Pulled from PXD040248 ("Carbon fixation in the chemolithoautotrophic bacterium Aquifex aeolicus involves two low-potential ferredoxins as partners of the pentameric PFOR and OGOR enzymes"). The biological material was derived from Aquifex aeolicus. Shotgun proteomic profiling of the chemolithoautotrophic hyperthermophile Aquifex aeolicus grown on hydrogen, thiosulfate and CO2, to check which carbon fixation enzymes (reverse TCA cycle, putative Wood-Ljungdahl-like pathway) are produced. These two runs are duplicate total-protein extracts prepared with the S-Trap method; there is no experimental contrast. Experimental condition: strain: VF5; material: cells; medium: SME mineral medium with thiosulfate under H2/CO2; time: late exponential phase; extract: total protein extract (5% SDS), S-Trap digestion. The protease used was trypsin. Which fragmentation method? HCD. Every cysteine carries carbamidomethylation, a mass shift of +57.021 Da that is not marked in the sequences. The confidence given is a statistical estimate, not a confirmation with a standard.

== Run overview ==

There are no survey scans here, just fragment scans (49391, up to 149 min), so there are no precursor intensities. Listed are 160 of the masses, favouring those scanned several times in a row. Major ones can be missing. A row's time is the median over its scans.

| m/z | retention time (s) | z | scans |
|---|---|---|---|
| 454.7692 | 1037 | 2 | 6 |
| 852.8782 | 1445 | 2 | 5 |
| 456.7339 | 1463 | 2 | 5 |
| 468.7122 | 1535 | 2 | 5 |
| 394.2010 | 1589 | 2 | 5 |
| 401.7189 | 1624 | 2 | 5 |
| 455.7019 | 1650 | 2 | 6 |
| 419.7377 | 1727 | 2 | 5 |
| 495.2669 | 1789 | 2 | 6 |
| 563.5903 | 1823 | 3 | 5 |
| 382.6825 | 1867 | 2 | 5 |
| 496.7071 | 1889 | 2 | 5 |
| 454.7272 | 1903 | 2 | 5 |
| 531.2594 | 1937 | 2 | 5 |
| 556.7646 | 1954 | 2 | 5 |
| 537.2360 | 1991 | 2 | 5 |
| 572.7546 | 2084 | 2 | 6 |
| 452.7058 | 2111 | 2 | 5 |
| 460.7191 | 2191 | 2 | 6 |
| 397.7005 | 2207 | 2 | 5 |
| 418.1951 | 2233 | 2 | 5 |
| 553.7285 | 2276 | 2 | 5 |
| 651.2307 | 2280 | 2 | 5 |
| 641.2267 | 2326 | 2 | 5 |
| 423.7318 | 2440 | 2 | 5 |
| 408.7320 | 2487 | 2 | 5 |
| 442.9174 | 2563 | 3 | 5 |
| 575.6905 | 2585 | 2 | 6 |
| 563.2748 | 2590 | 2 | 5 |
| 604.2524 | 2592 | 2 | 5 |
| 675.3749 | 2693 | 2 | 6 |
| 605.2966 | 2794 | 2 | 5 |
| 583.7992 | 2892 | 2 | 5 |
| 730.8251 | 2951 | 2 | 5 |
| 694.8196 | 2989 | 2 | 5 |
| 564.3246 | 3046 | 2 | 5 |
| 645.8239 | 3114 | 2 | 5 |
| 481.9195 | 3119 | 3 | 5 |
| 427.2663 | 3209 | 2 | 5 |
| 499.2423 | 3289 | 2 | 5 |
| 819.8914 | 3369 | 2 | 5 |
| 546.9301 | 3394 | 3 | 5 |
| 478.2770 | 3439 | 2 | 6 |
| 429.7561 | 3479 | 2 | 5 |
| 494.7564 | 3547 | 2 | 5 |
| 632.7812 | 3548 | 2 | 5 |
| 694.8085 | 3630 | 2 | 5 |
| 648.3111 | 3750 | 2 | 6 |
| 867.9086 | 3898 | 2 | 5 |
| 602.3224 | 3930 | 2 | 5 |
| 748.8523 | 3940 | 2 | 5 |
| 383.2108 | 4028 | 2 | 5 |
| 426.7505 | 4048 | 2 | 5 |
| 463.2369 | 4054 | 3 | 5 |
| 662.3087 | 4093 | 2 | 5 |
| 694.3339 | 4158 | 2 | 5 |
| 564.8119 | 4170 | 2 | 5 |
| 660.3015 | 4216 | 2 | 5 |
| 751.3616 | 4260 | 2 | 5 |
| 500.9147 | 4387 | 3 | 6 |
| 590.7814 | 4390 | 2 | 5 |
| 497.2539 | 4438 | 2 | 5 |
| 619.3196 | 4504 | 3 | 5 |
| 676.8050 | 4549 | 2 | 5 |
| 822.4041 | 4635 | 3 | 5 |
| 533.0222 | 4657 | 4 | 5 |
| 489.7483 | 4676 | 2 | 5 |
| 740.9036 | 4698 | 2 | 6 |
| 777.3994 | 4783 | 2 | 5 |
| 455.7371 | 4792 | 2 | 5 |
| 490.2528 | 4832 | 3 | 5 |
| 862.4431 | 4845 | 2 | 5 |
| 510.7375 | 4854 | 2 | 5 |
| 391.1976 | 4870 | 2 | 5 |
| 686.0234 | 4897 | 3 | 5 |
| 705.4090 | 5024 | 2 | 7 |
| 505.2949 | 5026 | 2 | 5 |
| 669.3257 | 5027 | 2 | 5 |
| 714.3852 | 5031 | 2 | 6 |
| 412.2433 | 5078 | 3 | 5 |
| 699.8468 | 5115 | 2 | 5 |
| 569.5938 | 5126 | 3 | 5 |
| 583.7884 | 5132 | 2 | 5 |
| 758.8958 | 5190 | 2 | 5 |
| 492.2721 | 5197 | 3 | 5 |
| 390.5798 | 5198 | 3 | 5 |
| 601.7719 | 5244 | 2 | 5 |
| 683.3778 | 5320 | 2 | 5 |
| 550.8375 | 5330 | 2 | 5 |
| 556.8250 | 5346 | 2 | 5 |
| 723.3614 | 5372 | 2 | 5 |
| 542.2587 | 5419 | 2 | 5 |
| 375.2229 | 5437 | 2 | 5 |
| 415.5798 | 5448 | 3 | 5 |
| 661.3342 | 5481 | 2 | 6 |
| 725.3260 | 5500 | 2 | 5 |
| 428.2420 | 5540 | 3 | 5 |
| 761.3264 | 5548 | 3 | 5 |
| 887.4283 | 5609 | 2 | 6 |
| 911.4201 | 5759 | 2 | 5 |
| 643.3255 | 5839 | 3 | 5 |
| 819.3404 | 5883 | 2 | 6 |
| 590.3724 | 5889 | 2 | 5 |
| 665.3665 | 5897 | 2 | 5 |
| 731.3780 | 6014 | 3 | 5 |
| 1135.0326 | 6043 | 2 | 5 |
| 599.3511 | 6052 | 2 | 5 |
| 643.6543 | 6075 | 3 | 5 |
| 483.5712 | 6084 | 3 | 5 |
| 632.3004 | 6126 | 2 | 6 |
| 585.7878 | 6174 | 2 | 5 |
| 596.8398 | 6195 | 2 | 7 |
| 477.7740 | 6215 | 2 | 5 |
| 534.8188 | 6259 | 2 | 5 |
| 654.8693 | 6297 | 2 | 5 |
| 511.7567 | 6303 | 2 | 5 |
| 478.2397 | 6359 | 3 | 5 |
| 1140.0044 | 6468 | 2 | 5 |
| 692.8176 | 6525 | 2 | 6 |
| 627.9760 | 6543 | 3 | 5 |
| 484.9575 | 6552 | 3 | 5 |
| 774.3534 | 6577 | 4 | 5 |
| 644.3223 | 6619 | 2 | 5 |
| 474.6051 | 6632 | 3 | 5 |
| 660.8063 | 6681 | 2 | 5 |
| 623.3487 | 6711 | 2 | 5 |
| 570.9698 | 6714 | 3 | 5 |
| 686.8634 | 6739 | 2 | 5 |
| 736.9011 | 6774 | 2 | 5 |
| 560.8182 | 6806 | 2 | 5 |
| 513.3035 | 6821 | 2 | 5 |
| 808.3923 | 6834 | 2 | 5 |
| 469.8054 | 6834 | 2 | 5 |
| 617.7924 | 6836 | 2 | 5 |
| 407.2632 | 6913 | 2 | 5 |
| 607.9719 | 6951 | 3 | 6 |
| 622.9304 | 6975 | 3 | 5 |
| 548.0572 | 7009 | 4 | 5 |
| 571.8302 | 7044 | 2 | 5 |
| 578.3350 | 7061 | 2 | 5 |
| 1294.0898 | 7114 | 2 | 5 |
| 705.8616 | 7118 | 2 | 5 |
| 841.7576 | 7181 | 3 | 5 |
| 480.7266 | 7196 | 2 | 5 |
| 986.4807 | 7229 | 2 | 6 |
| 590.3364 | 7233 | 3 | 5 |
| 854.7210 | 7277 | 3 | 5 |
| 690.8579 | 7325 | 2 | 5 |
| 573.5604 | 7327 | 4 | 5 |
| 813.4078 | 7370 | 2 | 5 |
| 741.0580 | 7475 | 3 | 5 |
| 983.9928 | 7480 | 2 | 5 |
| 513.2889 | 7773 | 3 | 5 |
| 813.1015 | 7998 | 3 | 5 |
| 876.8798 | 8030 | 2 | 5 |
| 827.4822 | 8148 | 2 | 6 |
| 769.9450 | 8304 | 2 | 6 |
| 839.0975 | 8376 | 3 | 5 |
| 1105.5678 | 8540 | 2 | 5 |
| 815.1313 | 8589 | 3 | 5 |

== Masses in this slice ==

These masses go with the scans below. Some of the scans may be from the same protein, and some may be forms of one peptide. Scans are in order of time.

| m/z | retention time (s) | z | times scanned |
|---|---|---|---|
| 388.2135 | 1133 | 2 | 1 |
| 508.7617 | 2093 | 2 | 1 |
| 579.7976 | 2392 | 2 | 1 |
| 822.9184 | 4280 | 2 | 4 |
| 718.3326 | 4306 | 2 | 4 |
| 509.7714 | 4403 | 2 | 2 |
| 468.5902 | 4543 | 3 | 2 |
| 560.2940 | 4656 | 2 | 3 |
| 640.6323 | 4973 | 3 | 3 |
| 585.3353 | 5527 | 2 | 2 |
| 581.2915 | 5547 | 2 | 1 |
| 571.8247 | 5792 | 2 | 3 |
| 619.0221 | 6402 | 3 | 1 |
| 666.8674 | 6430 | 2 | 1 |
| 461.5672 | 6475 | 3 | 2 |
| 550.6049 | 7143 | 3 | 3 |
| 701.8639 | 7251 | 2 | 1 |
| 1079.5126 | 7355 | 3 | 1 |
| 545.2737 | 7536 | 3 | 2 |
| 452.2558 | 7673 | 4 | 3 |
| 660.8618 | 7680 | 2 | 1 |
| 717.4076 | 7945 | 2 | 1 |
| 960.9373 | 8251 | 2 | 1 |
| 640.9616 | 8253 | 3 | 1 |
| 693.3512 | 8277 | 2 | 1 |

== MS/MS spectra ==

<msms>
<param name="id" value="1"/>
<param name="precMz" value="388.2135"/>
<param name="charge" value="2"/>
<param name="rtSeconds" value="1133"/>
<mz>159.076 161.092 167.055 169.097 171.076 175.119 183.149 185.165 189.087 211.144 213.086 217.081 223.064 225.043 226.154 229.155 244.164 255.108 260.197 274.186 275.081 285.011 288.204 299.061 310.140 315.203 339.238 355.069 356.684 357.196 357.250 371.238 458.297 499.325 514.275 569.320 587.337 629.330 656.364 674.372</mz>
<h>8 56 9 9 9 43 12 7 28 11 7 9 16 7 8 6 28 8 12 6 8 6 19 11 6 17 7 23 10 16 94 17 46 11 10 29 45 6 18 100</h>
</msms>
Explained peaks: 161.09: a2, 171.08: b2-H2O, 183.15: internal PL-CO, 189.09: b2, 211.14: internal PL, 217.08: internal SE, 260.20: y2, 339.24: y3-H2O, 357.25: y3, 458.30: y4, 587.34: y5, 656.36: y6-H2O, 674.37: y6
Candidates, best first: {"TSETPLK": 0.99}
From: Succinate dehydrogenase flavoprotein subunit (frdA, O66855)

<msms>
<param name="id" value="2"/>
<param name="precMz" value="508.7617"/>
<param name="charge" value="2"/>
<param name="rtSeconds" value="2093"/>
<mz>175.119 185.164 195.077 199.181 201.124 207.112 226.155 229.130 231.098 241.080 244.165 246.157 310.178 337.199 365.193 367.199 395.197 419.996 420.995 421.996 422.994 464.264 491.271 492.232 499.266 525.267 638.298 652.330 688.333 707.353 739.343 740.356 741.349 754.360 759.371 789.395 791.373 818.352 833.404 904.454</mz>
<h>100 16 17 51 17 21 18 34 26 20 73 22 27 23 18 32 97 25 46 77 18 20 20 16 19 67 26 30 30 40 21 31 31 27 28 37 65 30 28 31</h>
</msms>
Explained peaks: 310.18: y2, 337.20: a4, 365.19: b4, 395.20: y6^2, 464.26: b5, 652.33: y5, 707.35: b7, 789.40: y6
Candidates, best first: {"GGIHVENYK": 0.95}
From: Succinate dehydrogenase flavoprotein subunit (frdA, O66855)

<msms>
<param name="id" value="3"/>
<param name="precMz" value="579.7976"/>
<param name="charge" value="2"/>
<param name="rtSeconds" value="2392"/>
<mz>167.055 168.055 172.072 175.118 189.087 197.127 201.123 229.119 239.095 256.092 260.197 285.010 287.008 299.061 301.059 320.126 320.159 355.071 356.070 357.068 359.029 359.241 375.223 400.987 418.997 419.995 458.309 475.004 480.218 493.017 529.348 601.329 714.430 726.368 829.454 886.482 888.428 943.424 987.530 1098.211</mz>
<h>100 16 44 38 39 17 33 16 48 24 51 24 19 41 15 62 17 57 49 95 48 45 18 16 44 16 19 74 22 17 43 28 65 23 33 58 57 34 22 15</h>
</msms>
Explained peaks: 172.07: b2, 175.12: y1, 256.09: b3-NH3, 359.24: y3, 458.31: y4, 529.35: y5, 714.43: y7, 829.45: y8, 886.48: y9, 987.53: y10
Candidates, best first: {"GNTGDGQAVALR": 0.99}
From: Succinate dehydrogenase flavoprotein subunit (frdA, O66855)

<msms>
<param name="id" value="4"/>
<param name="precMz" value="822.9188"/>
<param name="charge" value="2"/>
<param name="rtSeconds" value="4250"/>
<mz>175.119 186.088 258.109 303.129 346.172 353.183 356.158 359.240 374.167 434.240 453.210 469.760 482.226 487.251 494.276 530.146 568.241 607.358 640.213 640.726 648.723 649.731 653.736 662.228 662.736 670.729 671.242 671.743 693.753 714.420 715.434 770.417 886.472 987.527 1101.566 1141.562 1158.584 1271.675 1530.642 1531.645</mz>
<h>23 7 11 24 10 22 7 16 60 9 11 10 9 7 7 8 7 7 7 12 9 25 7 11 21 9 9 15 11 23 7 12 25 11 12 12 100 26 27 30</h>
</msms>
Relative to scan 3, the neutral mass is about 486.24 Da heavier. The peaks in common include scan 3's y1, y3, y7, y9 and y10.
Explained peaks: 175.12: y1, 186.09: internal NA, 303.13: b3, 346.17: a4, 356.16: b4-H2O, 359.24: y3, 374.17: b4, 487.25: b5, 714.42: y7, 886.47: y9, 987.53: y10, 1101.57: y11, 1141.56: y12-NH3, 1158.58: y12, 1271.68: y13
Candidates, best first: {"STNAIGNTGDGQAVALR": 0.99}
From: Succinate dehydrogenase flavoprotein subunit (frdA, O66855)

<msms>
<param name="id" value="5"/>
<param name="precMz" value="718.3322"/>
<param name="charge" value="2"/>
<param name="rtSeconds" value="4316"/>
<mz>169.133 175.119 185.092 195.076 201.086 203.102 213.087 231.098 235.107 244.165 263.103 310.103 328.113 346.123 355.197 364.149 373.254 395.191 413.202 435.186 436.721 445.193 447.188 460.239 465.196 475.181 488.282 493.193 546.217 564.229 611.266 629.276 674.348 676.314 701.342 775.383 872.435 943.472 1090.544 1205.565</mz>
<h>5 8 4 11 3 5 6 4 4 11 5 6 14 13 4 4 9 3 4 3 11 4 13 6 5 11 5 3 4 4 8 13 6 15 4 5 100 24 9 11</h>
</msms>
Explained peaks: 203.10: a2, 213.09: b2-H2O, 231.10: b2, 235.11: internal DF-CO, 244.17: y2, 263.10: internal DF, 328.11: b3-H2O, 346.12: b3, 355.20: y3-H2O, 364.15: internal TDF, 413.20: internal PVSE, 435.19: internal TDFA, 436.72: y8^2, 460.24: y4, 465.20: a4, 475.18: b4-H2O, 493.19: b4, 546.22: b5-H2O, 564.23: b5, 629.28: internal PVSESE, 676.31: y6, 775.38: y7, 872.44: y8, 943.47: y9, 1090.54: y10, 1205.57: y11
Candidates, best first: {"ETDFAPVSESEPK": 0.99}
From: Succinate dehydrogenase flavoprotein subunit (frdA, O66855)

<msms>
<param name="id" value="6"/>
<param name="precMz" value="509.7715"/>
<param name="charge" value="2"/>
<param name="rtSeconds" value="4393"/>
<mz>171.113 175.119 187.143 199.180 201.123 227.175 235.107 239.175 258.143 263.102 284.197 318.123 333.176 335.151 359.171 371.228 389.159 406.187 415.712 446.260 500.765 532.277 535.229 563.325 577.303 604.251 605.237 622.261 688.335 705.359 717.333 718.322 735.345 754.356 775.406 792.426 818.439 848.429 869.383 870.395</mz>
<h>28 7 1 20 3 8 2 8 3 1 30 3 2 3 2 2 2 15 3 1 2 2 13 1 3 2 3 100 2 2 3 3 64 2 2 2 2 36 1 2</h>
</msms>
Explained peaks: 171.11: b2, 175.12: y1, 199.18: internal IL-CO, 201.12: internal LS, 227.18: internal IL, 284.20: b3, 318.12: y2-NH3, 335.15: y2, 359.17: y6-H2O^2, 389.16: y3-NH3, 406.19: y3, 415.71: y7-H2O^2, 500.77: prec-H2O^2, 535.23: y4, 604.25: y5-H2O, 605.24: y5-NH3, 622.26: y5, 717.33: y6-H2O, 718.32: y6-NH3, 735.35: y6, 848.43: y7
Candidates, best first: {"GILLSEACR": 0.99}
From: Succinate dehydrogenase flavoprotein subunit (frdA, O66855)

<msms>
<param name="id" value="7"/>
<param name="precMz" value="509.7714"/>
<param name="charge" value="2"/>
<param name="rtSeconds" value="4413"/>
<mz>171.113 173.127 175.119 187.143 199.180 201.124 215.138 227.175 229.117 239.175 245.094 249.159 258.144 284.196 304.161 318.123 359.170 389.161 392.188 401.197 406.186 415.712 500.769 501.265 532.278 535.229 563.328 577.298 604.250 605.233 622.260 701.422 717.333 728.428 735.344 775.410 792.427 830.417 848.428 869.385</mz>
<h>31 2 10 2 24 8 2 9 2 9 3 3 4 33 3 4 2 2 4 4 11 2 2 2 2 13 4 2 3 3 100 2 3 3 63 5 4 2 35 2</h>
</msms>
Same precursor as scan 6 and at about the same time. Recurring here: that scan's b2, b3, y1, y3, y4, y5, y6 and y7.
Explained peaks: 171.11: b2, 173.13: internal LS-CO, 175.12: y1, 199.18: internal IL-CO, 201.12: internal LS, 227.18: internal IL, 284.20: b3, 318.12: y2-NH3, 359.17: y6-H2O^2, 389.16: y3-NH3, 406.19: y3, 415.71: y7-H2O^2, 500.77: prec-H2O^2, 535.23: y4, 604.25: y5-H2O, 605.23: y5-NH3, 622.26: y5, 717.33: y6-H2O, 735.34: y6, 830.42: y7-H2O, 848.43: y7
Candidates, best first: {"GILLSEACR": 0.99}
From: Succinate dehydrogenase flavoprotein subunit (frdA, O66855)

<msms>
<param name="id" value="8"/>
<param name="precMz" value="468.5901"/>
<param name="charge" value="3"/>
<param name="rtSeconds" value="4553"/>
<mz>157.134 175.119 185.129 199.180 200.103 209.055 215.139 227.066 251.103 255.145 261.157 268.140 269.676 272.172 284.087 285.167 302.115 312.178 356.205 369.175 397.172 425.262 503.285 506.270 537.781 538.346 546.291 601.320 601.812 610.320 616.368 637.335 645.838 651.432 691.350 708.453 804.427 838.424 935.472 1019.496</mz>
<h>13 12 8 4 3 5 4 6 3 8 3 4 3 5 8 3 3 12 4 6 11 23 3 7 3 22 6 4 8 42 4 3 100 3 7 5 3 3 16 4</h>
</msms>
Explained peaks: 157.13: a2, 175.12: y1, 185.13: b2, 200.10: internal AQ, 255.15: y2-NH3, 272.17: y2, 285.17: internal QR, 356.21: internal AQR, 506.27: y4, 537.78: y10-NH3^2, 546.29: y10^2, 601.32: y11-H2O^2, 601.81: y11-NH3^2, 610.32: y11^2, 645.84: y12^2, 691.35: y7, 838.42: y8, 935.47: y9
Candidates, best first: {"IAQRPFGGASFPR": 0.99}
From: Succinate dehydrogenase flavoprotein subunit (frdA, O66855)

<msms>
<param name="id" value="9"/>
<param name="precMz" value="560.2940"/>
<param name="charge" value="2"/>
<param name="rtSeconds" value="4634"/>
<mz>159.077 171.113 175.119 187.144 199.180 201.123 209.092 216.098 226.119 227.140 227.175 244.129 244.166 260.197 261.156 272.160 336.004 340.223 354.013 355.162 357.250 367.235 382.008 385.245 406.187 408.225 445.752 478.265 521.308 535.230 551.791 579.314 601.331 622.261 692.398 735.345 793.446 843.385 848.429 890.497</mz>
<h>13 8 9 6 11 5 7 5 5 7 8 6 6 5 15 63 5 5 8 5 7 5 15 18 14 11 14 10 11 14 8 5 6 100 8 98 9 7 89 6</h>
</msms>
Against scan 6, this peptide measures about 101.04 Da heavier. Recurring here: scan 6's y1, y3, y4, y5, y6 and y7. Shifted by that mass: that scan's b2 to 272.16 (b3 here), b3 to 385.25 (b4 here).
Explained peaks: 159.08: b2, 171.11: internal GI, 175.12: y1, 199.18: internal IL-CO, 201.12: internal LS, 227.18: internal IL, 244.17: a3, 272.16: b3, 357.25: a4, 367.24: b4-H2O, 385.25: b4, 406.19: y3, 535.23: y4, 622.26: y5, 735.35: y6, 848.43: y7
Candidates, best first: {"TGILLSEACR": 0.99}
From: Succinate dehydrogenase flavoprotein subunit (frdA, O66855)

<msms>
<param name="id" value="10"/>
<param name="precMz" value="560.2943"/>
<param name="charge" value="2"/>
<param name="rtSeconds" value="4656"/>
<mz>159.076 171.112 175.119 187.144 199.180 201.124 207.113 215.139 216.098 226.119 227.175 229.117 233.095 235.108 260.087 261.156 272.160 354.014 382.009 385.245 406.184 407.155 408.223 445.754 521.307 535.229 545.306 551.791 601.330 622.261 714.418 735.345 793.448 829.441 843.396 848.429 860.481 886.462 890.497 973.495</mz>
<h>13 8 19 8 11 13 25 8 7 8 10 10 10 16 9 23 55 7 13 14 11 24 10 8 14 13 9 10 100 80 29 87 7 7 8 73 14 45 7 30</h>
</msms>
Same precursor as scan 9 and at about the same time. The peaks in common include scan 9's b3, b4, y1, y3, y4, y5, y6 and y7.
Explained peaks: 159.08: b2, 171.11: internal GI, 175.12: y1, 199.18: internal IL-CO, 201.12: internal LS, 227.18: internal IL, 272.16: b3, 385.25: b4, 406.18: y3, 535.23: y4, 622.26: y5, 735.35: y6, 848.43: y7
Candidates, best first: {"TGILLSEACR": 0.99}
From: Succinate dehydrogenase flavoprotein subunit (frdA, O66855)

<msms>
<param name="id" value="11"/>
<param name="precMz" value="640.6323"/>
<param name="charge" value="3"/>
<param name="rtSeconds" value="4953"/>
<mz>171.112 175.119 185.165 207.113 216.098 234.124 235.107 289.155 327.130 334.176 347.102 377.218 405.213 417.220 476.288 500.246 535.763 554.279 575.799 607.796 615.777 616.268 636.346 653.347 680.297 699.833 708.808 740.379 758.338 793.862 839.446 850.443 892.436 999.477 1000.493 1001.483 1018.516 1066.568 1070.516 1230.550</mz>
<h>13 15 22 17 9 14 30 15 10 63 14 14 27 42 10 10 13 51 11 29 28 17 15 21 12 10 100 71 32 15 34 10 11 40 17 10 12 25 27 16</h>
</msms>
Explained peaks: 171.11: b2, 175.12: y1, 207.11: internal YA-CO, 235.11: internal YA, 334.18: b3, 347.10: internal GEC, 377.22: a4, 405.21: b4, 417.22: y4, 500.25: y9^2, 535.76: y10^2, 554.28: y5, 615.78: y11^2, 653.35: y6, 680.30: y12^2, 708.81: y13^2, 740.38: y7, 758.34: y14^2, 793.86: y15^2, 839.45: y8, 999.48: y9, 1070.52: y10, 1230.55: y11
Candidates, best first: {"GLYAVGECACVSVHGANR": 0.99}
From: Succinate dehydrogenase flavoprotein subunit (frdA, O66855)

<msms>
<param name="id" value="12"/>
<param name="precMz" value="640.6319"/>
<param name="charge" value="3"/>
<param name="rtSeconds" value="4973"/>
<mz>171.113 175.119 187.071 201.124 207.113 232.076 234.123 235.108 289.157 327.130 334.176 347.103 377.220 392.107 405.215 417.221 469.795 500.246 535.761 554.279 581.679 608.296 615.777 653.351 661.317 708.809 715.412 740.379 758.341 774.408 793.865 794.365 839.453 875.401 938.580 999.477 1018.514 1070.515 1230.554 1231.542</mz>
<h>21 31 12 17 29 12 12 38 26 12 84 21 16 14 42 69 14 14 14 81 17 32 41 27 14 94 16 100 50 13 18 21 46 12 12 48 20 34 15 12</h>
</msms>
The same precursor as scan 11 and at about the same time. Recurring here: that scan's y9^2, y10, y10^2, y11, y11^2, y13^2, y14^2 and y15^2.
Explained peaks: 171.11: b2, 175.12: y1, 187.07: internal GE, 207.11: internal YA-CO, 232.08: internal CA, 235.11: internal YA, 334.18: b3, 347.10: internal GEC, 377.22: a4, 392.11: internal CAC, 405.22: b4, 417.22: y4, 500.25: y9^2, 535.76: y10^2, 554.28: y5, 615.78: y11^2, 653.35: y6, 708.81: y13^2, 740.38: y7, 758.34: y14^2, 793.87: y15^2, 794.37: y15^2 13C, 839.45: y8, 875.40: y16^2, 999.48: y9, 1070.52: y10, 1230.55: y11
Candidates, best first: {"GLYAVGECACVSVHGANR": 0.99}
From: Succinate dehydrogenase flavoprotein subunit (frdA, O66855)

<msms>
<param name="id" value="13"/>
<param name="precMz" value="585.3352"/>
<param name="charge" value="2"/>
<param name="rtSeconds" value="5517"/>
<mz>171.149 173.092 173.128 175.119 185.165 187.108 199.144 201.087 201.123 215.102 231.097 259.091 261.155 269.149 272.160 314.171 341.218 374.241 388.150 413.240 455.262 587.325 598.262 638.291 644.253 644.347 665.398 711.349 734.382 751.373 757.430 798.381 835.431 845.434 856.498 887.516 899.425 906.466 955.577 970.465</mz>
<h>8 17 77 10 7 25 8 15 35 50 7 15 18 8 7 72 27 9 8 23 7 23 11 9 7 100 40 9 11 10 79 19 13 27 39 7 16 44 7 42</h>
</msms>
Explained peaks: 171.15: internal VV-CO, 175.12: y1, 187.11: a2, 199.14: internal VV, 215.10: b2, 314.17: b3, 413.24: b4, 587.33: y7, 644.35: y8, 757.43: y9, 856.50: y10
Candidates, best first: {"DVVVIGGGGAGLR": 0.99}
From: Succinate dehydrogenase flavoprotein subunit (frdA, O66855)

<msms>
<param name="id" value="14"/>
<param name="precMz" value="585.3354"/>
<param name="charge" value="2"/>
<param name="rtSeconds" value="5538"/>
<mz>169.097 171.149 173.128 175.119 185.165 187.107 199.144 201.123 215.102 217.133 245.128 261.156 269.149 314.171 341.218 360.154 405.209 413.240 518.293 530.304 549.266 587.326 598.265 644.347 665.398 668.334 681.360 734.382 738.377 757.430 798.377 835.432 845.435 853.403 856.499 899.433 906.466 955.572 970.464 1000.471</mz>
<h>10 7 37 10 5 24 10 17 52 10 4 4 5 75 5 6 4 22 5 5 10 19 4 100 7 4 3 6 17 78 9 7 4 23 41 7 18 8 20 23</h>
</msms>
Same precursor as scan 13 and at about the same time. The peaks in common include that scan's b2, b3, b4, y1, y7, y8, y9 and y10.
Explained peaks: 171.15: internal VV-CO, 175.12: y1, 187.11: a2, 199.14: internal VV, 215.10: b2, 314.17: b3, 413.24: b4, 530.30: y6, 587.33: y7, 644.35: y8, 757.43: y9, 856.50: y10, 955.57: y11
Candidates, best first: {"DVVVIGGGGAGLR": 0.99}
From: Succinate dehydrogenase flavoprotein subunit (frdA, O66855)

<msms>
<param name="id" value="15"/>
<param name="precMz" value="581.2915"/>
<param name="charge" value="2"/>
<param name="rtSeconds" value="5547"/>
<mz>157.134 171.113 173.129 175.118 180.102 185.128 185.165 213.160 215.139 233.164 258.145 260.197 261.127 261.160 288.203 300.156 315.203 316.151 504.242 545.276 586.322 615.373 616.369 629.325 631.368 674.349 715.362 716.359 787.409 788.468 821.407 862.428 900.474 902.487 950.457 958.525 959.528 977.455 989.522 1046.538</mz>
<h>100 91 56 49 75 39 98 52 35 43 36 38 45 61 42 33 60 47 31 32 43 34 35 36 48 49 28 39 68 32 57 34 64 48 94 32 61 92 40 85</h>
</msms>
Explained peaks: 157.13: a2, 185.13: b2, 300.16: b3, 315.20: y3, 586.32: y6, 715.36: y7, 862.43: y8, 977.46: y9
Candidates, best first: {"AIDFEGVDPAK": 0.99}
From: Succinate dehydrogenase flavoprotein subunit (frdA, O66855)

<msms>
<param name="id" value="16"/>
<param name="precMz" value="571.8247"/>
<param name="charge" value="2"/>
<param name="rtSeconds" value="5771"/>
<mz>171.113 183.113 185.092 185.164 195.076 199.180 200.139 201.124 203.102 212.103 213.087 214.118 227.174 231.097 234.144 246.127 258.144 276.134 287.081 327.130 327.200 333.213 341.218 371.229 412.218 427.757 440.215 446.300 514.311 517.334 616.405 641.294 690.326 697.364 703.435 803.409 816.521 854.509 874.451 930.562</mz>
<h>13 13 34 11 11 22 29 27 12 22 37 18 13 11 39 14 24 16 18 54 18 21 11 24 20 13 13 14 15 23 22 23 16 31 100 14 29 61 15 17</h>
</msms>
Explained peaks: 171.11: internal VA, 183.11: internal IS-H2O, 185.09: a2, 195.08: b2-H2O, 201.12: internal IS, 212.10: internal PN, 213.09: b2, 234.14: y2, 258.14: internal SVA, 327.13: b3, 333.21: y3, 371.23: internal ISVA, 412.22: a4, 440.22: b4, 446.30: y4, 514.31: y10^2, 517.33: y5, 616.41: y6, 703.44: y7, 816.52: y8, 930.56: y9
Candidates, best first: {"DPNISVALVSK": 0.99}
From: Succinate dehydrogenase flavoprotein subunit (frdA, O66855)

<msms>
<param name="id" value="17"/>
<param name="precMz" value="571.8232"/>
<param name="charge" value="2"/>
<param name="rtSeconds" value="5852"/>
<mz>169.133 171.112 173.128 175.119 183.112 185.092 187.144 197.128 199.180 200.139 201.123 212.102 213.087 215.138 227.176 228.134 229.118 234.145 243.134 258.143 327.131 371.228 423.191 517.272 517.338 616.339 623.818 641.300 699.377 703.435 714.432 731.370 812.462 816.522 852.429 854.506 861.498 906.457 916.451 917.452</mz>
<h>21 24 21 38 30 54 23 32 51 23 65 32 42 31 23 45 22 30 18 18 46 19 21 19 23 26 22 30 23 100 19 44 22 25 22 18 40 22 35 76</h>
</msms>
The same precursor as scan 16. Shared peaks include scan 16's b2, b3, y2, y5, y7 and y8.
Explained peaks: 185.09: a2, 213.09: b2, 234.15: y2, 258.14: internal SVA, 327.13: b3, 371.23: internal ISVA, 423.19: b4-NH3, 517.34: y5, 703.44: y7, 816.52: y8
Candidates, best first: {"DPNISVALVSK": 0.99}
From: Succinate dehydrogenase flavoprotein subunit (frdA, O66855)

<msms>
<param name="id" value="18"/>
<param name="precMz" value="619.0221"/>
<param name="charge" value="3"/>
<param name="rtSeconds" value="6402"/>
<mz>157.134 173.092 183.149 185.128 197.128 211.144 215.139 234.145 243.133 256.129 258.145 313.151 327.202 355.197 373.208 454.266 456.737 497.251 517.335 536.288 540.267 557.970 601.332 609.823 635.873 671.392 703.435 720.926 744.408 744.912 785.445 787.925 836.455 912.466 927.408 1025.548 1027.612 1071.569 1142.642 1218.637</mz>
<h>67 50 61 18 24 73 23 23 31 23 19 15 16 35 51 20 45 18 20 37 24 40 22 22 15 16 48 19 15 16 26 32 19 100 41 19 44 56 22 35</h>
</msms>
Relative to scan 16, this peptide measures about 712.41 Da heavier. Shared peaks include that scan's y2, y5 and y7.
Explained peaks: 173.09: b2, 215.14: y4-NH3^2, 234.15: y2, 258.15: internal SVA, 517.34: y5, 635.87: y12^2, 671.39: y13^2, 703.44: y7, 720.93: y14^2, 785.45: y15^2, 1027.61: y10, 1142.64: y11
Candidates, best first: {"TAIEVAKDPNISVALVSK": 0.99}
From: Succinate dehydrogenase flavoprotein subunit (frdA, O66855)

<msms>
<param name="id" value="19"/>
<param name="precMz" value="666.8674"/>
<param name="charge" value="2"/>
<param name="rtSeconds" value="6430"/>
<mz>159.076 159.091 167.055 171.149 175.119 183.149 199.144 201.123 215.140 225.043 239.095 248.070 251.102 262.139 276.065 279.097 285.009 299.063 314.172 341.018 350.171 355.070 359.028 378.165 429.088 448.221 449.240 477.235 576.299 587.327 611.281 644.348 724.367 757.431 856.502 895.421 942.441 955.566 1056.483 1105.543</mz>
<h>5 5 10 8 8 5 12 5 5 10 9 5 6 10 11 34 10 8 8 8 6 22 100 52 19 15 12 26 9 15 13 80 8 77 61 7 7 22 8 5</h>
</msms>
Compared with scan 14, the neutral mass is about 163.06 Da heavier. The peaks in common include that scan's y1, y7, y8, y9, y10 and y11. Shifted by that mass: that scan's b2 to 378.17 (b3 here), b3 to 477.24 (b4 here), b4 to 576.30 (b5 here).
Explained peaks: 171.15: internal VV-CO, 175.12: y1, 199.14: internal VV, 251.10: a2, 279.10: b2, 314.17: internal DVV, 350.17: a3, 378.17: b3, 449.24: a4, 477.24: b4, 576.30: b5, 587.33: y7, 644.35: y8, 757.43: y9, 856.50: y10, 955.57: y11
Candidates, best first: {"YDVVVIGGGGAGLR": 0.99}
From: Succinate dehydrogenase flavoprotein subunit (frdA, O66855)

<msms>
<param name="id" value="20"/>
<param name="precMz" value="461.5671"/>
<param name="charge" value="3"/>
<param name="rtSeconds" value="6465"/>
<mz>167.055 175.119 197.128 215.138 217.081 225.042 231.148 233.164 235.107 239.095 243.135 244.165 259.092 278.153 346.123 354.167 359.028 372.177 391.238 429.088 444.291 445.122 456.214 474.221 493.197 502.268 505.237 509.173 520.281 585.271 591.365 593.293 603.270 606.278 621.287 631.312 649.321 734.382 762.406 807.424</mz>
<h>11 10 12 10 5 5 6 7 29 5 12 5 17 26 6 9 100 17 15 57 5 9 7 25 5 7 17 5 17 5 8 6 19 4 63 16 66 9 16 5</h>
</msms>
Explained peaks: 215.14: internal IE-CO, 217.08: internal SE, 243.14: internal IE, 259.09: internal EE, 278.15: y2, 346.12: internal SEE, 354.17: internal IEE-H2O, 372.18: internal IEE, 391.24: y3, 474.22: b4, 502.27: y4-H2O, 520.28: y4, 593.29: a5, 621.29: b5, 631.31: y5-H2O, 649.32: y5, 762.41: y6
Candidates, best first: {"KSEEFIEELMK": 0.99}
From: Succinate dehydrogenase flavoprotein subunit (frdA, O66855)

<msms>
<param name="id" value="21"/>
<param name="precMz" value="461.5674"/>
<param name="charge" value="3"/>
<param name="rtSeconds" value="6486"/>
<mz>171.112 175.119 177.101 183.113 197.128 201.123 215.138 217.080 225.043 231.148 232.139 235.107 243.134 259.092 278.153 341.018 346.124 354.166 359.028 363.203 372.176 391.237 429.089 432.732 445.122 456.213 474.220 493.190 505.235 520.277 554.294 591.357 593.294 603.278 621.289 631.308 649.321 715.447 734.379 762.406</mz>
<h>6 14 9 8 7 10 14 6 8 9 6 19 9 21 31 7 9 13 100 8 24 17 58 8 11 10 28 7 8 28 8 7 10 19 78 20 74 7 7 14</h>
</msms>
The same precursor as scan 20 and at about the same time. The peaks in common include that scan's b4, b5, y2, y3, y4, y5 and y6.
Explained peaks: 215.14: internal IE-CO, 217.08: internal SE, 243.13: internal IE, 259.09: internal EE, 278.15: y2, 346.12: internal SEE, 354.17: internal IEE-H2O, 372.18: internal IEE, 391.24: y3, 456.21: b4-H2O, 474.22: b4, 493.19: internal SEEF, 520.28: y4, 593.29: a5, 603.28: b5-H2O, 621.29: b5, 631.31: y5-H2O, 649.32: y5, 734.38: b6, 762.41: y6
Candidates, best first: {"KSEEFIEELMK": 0.99}
From: Succinate dehydrogenase flavoprotein subunit (frdA, O66855)

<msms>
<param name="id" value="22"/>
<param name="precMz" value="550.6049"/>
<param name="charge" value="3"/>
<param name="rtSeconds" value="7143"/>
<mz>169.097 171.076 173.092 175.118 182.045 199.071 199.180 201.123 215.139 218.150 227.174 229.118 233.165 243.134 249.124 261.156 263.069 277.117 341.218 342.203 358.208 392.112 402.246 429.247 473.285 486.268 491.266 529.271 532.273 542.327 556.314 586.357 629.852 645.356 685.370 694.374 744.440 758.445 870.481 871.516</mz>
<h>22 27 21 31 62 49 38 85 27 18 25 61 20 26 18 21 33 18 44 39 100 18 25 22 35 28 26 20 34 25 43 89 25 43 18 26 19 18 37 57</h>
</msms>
Explained peaks: 199.07: b2-CH4SO, 201.12: y2-NH3, 218.15: y2, 263.07: b2, 392.11: b3, 491.27: y9-NH3^2, 529.27: prec-CH4SO^3, 556.31: y10^2, 586.36: y6, 629.85: y11^2, 685.37: y12-H2O^2, 694.37: y12^2, 870.48: y8
Candidates, best first: {"DM[+15.9949]EFIQFHPTGLAK": 0.90}
From: Succinate dehydrogenase flavoprotein subunit (frdA, O66855)

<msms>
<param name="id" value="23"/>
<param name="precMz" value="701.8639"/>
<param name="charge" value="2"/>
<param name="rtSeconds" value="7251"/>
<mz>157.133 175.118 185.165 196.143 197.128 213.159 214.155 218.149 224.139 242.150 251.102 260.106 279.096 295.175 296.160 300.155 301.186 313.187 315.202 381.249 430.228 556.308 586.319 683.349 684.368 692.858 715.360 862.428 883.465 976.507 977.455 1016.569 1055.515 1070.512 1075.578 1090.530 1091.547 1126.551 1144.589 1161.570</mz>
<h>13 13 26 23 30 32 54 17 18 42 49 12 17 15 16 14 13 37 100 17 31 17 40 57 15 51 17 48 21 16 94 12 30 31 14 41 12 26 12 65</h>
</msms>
Compared with scan 15, this peptide measures about 241.14 Da heavier. Recurring here: scan 15's y3, y6, y7, y8 and y9.
Explained peaks: 214.16: a2, 218.15: y2, 224.14: b2-H2O, 242.15: b2, 295.18: b3-H2O, 296.16: b3-NH3, 300.16: internal AID, 313.19: b3, 315.20: y3, 430.23: y4, 586.32: y6, 692.86: prec-H2O^2, 715.36: y7, 862.43: y8, 977.46: y9, 1070.51: b10-H2O, 1090.53: y10, 1161.57: y11
Candidates, best first: {"QLAIDFEGVDPAK": 0.99}
From: Succinate dehydrogenase flavoprotein subunit (frdA, O66855)
Looks chimeric with: DYAGDSLPTFYR, charge 2, m/z 702.82; its peaks: 175.12: y1, 279.10: b2, 683.35: y5, 883.47: y7, 1055.52: y9, 1126.55: y10

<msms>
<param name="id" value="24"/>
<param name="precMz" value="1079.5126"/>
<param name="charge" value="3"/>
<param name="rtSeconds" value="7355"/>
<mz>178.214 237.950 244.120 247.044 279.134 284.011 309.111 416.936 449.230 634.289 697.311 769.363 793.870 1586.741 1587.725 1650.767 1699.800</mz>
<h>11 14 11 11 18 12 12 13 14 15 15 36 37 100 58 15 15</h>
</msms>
Explained peaks: 634.29: b14^2, 769.36: b17^2, 793.87: y14^2, 1586.74: y14, 1699.80: y15
Candidates, best first: {"SHTGAAQGGMNAALGNVIPDDSPEVHAYDTIK": 0.60}
From: Succinate dehydrogenase flavoprotein subunit (frdA, O66855), if the peptide is right

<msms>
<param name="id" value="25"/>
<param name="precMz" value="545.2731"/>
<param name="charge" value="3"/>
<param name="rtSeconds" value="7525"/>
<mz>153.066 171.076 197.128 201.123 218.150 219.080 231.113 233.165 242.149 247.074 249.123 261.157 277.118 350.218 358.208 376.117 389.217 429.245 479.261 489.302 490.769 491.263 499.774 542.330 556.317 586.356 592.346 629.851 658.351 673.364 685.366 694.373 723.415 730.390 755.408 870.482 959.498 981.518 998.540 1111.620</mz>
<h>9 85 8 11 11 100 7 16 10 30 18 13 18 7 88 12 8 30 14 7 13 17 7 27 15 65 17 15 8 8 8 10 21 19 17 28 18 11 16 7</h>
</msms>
Against scan 22, the neutral mass is about 16.00 Da lighter. The peaks in common include that scan's y2, y6, y8, y10^2, y11^2 and y12^2. Shifted by that mass: that scan's b2 to 247.07, b3 to 376.12.
Explained peaks: 201.12: y2-NH3, 218.15: y2, 219.08: a2, 242.15: internal IQ, 247.07: b2, 249.12: internal EF-CO, 277.12: internal EF, 376.12: b3, 389.22: internal FIQ, 489.30: y5, 490.77: y9-H2O^2, 491.26: y9-NH3^2, 499.77: y9^2, 556.32: y10^2, 586.36: y6, 629.85: y11^2, 685.37: y12-H2O^2, 694.37: y12^2, 723.42: y7, 870.48: y8, 981.52: y9-NH3, 998.54: y9, 1111.62: y10
Candidates, best first: {"DMEFIQFHPTGLAK": 0.99}
From: Succinate dehydrogenase flavoprotein subunit (frdA, O66855)

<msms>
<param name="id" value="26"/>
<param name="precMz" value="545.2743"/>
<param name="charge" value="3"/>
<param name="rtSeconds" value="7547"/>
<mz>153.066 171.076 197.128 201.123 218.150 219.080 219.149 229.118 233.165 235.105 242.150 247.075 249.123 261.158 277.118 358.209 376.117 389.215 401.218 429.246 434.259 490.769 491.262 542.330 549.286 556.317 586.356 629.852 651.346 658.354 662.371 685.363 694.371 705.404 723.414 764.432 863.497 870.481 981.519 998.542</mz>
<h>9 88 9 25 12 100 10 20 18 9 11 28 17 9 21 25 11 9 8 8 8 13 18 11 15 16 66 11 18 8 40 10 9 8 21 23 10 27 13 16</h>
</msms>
Same precursor as scan 25 and at about the same time. Shared peaks include that scan's y2, y6, y7, y8, y9, y10^2, y11^2 and y12^2.
Explained peaks: 201.12: y2-NH3, 218.15: y2, 219.08: a2, 233.17: internal FI-CO, 242.15: internal IQ, 247.08: b2, 249.12: internal EF-CO, 261.16: internal FI, 277.12: internal EF, 376.12: b3, 389.22: internal FIQ, 490.77: y9-H2O^2, 491.26: y9-NH3^2, 556.32: y10^2, 586.36: y6, 629.85: y11^2, 685.36: y12-H2O^2, 694.37: y12^2, 705.40: y7-H2O, 723.41: y7, 870.48: y8, 981.52: y9-NH3, 998.54: y9
Candidates, best first: {"DMEFIQFHPTGLAK": 0.99}
From: Succinate dehydrogenase flavoprotein subunit (frdA, O66855)

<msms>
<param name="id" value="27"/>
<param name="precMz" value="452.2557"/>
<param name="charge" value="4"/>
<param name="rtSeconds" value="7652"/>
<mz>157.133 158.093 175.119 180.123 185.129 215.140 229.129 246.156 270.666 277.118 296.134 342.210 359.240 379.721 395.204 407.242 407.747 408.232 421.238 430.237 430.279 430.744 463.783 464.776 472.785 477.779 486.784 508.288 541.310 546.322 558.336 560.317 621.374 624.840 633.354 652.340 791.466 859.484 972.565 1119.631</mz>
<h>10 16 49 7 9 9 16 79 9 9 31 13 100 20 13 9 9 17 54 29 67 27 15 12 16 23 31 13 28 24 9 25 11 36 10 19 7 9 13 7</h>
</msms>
Explained peaks: 157.13: internal AL-CO, 158.09: y1-NH3, 175.12: y1, 180.12: y3^2, 185.13: internal AL, 215.14: internal TL, 229.13: y2-NH3, 246.16: y2, 277.12: internal FE, 296.13: b3, 342.21: y3-NH3, 359.24: y3, 379.72: b7^2, 395.20: b4, 407.24: internal GHVL, 421.24: b8-H2O^2, 430.24: b8^2, 430.28: y4, 477.78: b9-H2O^2, 486.78: b9^2, 508.29: b5, 541.31: y5-NH3, 558.34: y5, 560.32: b10^2, 621.37: b6, 624.84: b11^2, 859.48: b8, 972.57: b9, 1119.63: b10
Candidates, best first: {"TGHVLLHTLFEQALAR": 0.99}
From: Succinate dehydrogenase flavoprotein subunit (frdA, O66855)

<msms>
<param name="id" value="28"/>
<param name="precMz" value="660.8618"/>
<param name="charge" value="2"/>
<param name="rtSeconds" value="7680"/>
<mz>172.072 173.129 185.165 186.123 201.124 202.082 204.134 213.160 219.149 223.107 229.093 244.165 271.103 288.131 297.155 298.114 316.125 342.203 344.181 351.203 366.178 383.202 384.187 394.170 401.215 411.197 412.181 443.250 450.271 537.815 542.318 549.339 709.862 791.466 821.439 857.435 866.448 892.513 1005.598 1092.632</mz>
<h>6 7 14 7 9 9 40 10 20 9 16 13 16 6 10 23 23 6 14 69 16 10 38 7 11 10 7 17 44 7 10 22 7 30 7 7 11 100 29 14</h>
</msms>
Explained peaks: 172.07: internal GN, 173.13: internal SL-CO, 185.17: internal LV-CO, 186.12: y2-H2O, 201.12: internal SL, 202.08: internal NS, 204.13: y2, 213.16: internal LV, 229.09: b3, 288.13: a4, 298.11: b4-H2O, 316.13: b4, 342.20: internal ELV, 344.18: internal LTE, 351.20: y3, 411.20: b5-H2O, 412.18: b5-NH3, 443.25: internal TELV, 450.27: y4, 537.82: y10-H2O^2, 549.34: y5, 791.47: y7, 892.51: y8, 1005.60: y9, 1092.63: y10
Candidates, best first: {"GGNSLTELVVFGK": 0.99}
From: Succinate dehydrogenase flavoprotein subunit (frdA, O66855)

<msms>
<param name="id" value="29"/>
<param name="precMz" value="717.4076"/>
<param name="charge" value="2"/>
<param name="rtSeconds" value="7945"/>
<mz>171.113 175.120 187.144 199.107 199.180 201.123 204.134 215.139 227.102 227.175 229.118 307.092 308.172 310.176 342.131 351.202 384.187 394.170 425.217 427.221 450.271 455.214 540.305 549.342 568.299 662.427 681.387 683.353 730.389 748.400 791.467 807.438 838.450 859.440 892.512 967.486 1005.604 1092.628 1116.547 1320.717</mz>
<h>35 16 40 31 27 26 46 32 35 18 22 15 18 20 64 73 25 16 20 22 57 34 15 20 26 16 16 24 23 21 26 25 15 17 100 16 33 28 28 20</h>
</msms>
Against scan 28, the neutral mass is about 113.09 Da heavier. The peaks in common include scan 28's y2, y3, y4, y5, y7, y8, y9 and y10.
Explained peaks: 171.11: b2, 204.13: y2, 351.20: y3, 450.27: y4, 549.34: y5, 662.43: y6, 791.47: y7, 892.51: y8, 1005.60: y9, 1092.63: y10, 1320.72: y13
Candidates, best first: {"LGGNSLTELVVFGK": 0.90}
From: Succinate dehydrogenase flavoprotein subunit (frdA, O66855)

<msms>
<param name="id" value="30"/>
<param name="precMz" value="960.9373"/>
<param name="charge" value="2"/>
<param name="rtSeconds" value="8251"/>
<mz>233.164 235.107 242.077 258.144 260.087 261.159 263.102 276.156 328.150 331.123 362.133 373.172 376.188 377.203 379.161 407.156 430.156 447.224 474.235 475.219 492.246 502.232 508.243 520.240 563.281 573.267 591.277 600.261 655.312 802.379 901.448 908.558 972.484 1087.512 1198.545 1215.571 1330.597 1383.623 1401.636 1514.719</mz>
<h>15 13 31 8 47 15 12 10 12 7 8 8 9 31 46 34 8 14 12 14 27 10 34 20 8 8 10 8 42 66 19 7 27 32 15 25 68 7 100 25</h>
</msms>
Explained peaks: 233.16: internal FL-CO, 235.11: internal DF-CO, 242.08: b3-H2O, 258.14: y2-H2O, 260.09: b3, 261.16: internal FL, 263.10: internal DF, 276.16: y2, 376.19: internal DFL, 377.20: y3, 379.16: a4, 407.16: b4, 430.16: internal ADQD, 447.22: internal DFLA, 492.25: a5, 502.23: b5-H2O, 508.24: y4, 520.24: b5, 563.28: a6, 573.27: b6-H2O, 591.28: b6, 655.31: y5, 802.38: y6, 901.45: y7, 972.48: y8, 1087.51: y9, 1198.55: y10-NH3, 1215.57: y10, 1330.60: y11, 1383.62: y12-H2O, 1401.64: y12, 1514.72: y13
Candidates, best first: {"GSDFLADQDAVFFMTEK": 0.99}
From: Succinate dehydrogenase flavoprotein subunit (frdA, O66855)

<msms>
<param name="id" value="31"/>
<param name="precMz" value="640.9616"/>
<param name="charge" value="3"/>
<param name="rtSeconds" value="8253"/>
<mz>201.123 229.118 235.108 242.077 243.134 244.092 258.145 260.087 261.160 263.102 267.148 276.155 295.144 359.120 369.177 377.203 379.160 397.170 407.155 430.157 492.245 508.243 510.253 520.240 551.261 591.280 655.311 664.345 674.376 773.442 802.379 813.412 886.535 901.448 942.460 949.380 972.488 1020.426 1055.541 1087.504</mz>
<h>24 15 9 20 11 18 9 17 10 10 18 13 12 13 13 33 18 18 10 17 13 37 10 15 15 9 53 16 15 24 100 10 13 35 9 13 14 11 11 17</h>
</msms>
Same neutral mass as scan 30, in a different charge state and at about the same time. Recurring here: that scan's y2, y3, y4, y5, y6, y7, y8 and y9.
Explained peaks: 235.11: internal DF-CO, 242.08: b3-H2O, 244.09: internal DQ, 258.15: y2-H2O, 260.09: b3, 261.16: internal FL, 263.10: internal DF, 267.15: internal FF-CO, 276.16: y2, 295.14: internal FF, 359.12: internal DQD, 377.20: y3, 379.16: a4, 407.16: b4, 430.16: internal ADQD, 492.25: a5, 508.24: y4, 520.24: b5, 591.28: b6, 655.31: y5, 802.38: y6, 901.45: y7, 949.38: b9, 972.49: y8, 1020.43: b10, 1087.50: y9
Candidates, best first: {"GSDFLADQDAVFFMTEK": 0.99}
From: Succinate dehydrogenase flavoprotein subunit (frdA, O66855)

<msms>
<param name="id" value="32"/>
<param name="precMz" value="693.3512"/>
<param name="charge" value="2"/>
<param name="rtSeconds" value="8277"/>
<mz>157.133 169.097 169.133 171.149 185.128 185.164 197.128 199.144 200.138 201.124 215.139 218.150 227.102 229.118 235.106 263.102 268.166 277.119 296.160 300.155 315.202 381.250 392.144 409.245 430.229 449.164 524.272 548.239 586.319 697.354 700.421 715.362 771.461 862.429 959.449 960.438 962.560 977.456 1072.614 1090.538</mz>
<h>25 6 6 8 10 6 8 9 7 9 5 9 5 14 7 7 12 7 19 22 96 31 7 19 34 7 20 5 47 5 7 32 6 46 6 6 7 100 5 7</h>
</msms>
Against scan 23, the neutral mass is about 17.03 Da lighter. Shared peaks include that scan's y2, y3, y4, y6, y7, y8, y9 and y10. Shifted by that mass: that scan's b3 to 296.16.
Explained peaks: 157.13: internal LA-CO, 169.10: internal PA, 185.13: internal LA, 197.13: a2, 200.14: y2-H2O, 201.12: y2-NH3, 218.15: y2, 229.12: internal ID, 235.11: internal DF-CO, 263.10: internal DF, 268.17: a3, 277.12: internal FE, 296.16: b3, 300.16: internal AID, 315.20: y3, 381.25: a4, 392.14: internal DFE, 409.25: b4, 430.23: y4, 449.16: internal DFEG, 524.27: b5, 586.32: y6, 697.35: y7-H2O, 715.36: y7, 862.43: y8, 959.45: y9-H2O, 960.44: y9-NH3, 977.46: y9, 1090.54: y10
Candidates, best first: {"[-17.0265]-QLAIDFEGVDPAK": 0.99}
From: Succinate dehydrogenase flavoprotein subunit (frdA, O66855)

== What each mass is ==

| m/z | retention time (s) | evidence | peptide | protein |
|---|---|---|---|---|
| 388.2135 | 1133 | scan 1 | TSETPLK | frdA |
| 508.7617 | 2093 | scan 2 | GGIHVENYK | frdA |
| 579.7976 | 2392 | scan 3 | GNTGDGQAVALR | frdA |
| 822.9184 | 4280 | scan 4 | STNAIGNTGDGQAVALR | frdA |
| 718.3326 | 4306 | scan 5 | ETDFAPVSESEPK | frdA |
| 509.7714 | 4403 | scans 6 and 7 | GILLSEACR | frdA |
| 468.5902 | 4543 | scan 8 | IAQRPFGGASFPR | frdA |
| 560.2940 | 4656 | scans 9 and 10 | TGILLSEACR | frdA |
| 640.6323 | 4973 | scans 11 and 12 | GLYAVGECACVSVHGANR | frdA |
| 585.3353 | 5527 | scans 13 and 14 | DVVVIGGGGAGLR | frdA |
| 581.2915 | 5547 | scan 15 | AIDFEGVDPAK | frdA |
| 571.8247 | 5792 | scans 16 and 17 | DPNISVALVSK | frdA |
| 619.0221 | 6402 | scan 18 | TAIEVAKDPNISVALVSK | frdA |
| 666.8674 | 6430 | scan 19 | YDVVVIGGGGAGLR | frdA |
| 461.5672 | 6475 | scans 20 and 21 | KSEEFIEELMK | frdA |
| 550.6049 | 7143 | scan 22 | DM[+15.9949]EFIQFHPTGLAK | frdA |
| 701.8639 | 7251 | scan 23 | QLAIDFEGVDPAK | frdA |
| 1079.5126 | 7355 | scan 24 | SHTGAAQGGMNAALGNVIPDDSPEVHAYDTIK (uncertain) | frdA, if the peptide is right |
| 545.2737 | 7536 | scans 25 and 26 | DMEFIQFHPTGLAK | frdA |
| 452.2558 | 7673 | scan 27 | TGHVLLHTLFEQALAR | frdA |
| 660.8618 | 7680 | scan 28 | GGNSLTELVVFGK | frdA |
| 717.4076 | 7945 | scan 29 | LGGNSLTELVVFGK | frdA |
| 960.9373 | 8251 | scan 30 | GSDFLADQDAVFFMTEK | frdA |
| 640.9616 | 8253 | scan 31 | GSDFLADQDAVFFMTEK | frdA |
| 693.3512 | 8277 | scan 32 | [-17.0265]-QLAIDFEGVDPAK | frdA |

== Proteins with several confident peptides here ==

- Scans 1, 2, 3, 4, 5, 6, 7, 8, 9, 10, 11, 12, 13, 14, 15, 16, 17, 18, 19, 20, 21, 22, 23, 25, 26, 27, 28, 29, 30, 31 and 32: 21 peptides of Succinate dehydrogenase flavoprotein subunit (frdA, O66855). These scans cover residues 6-37, 75-91, 114-126, 134-149, 206-222, 229-252, 326-338, 352-399 and 411-434 of its 571 residues. Scan 24 may belong here too.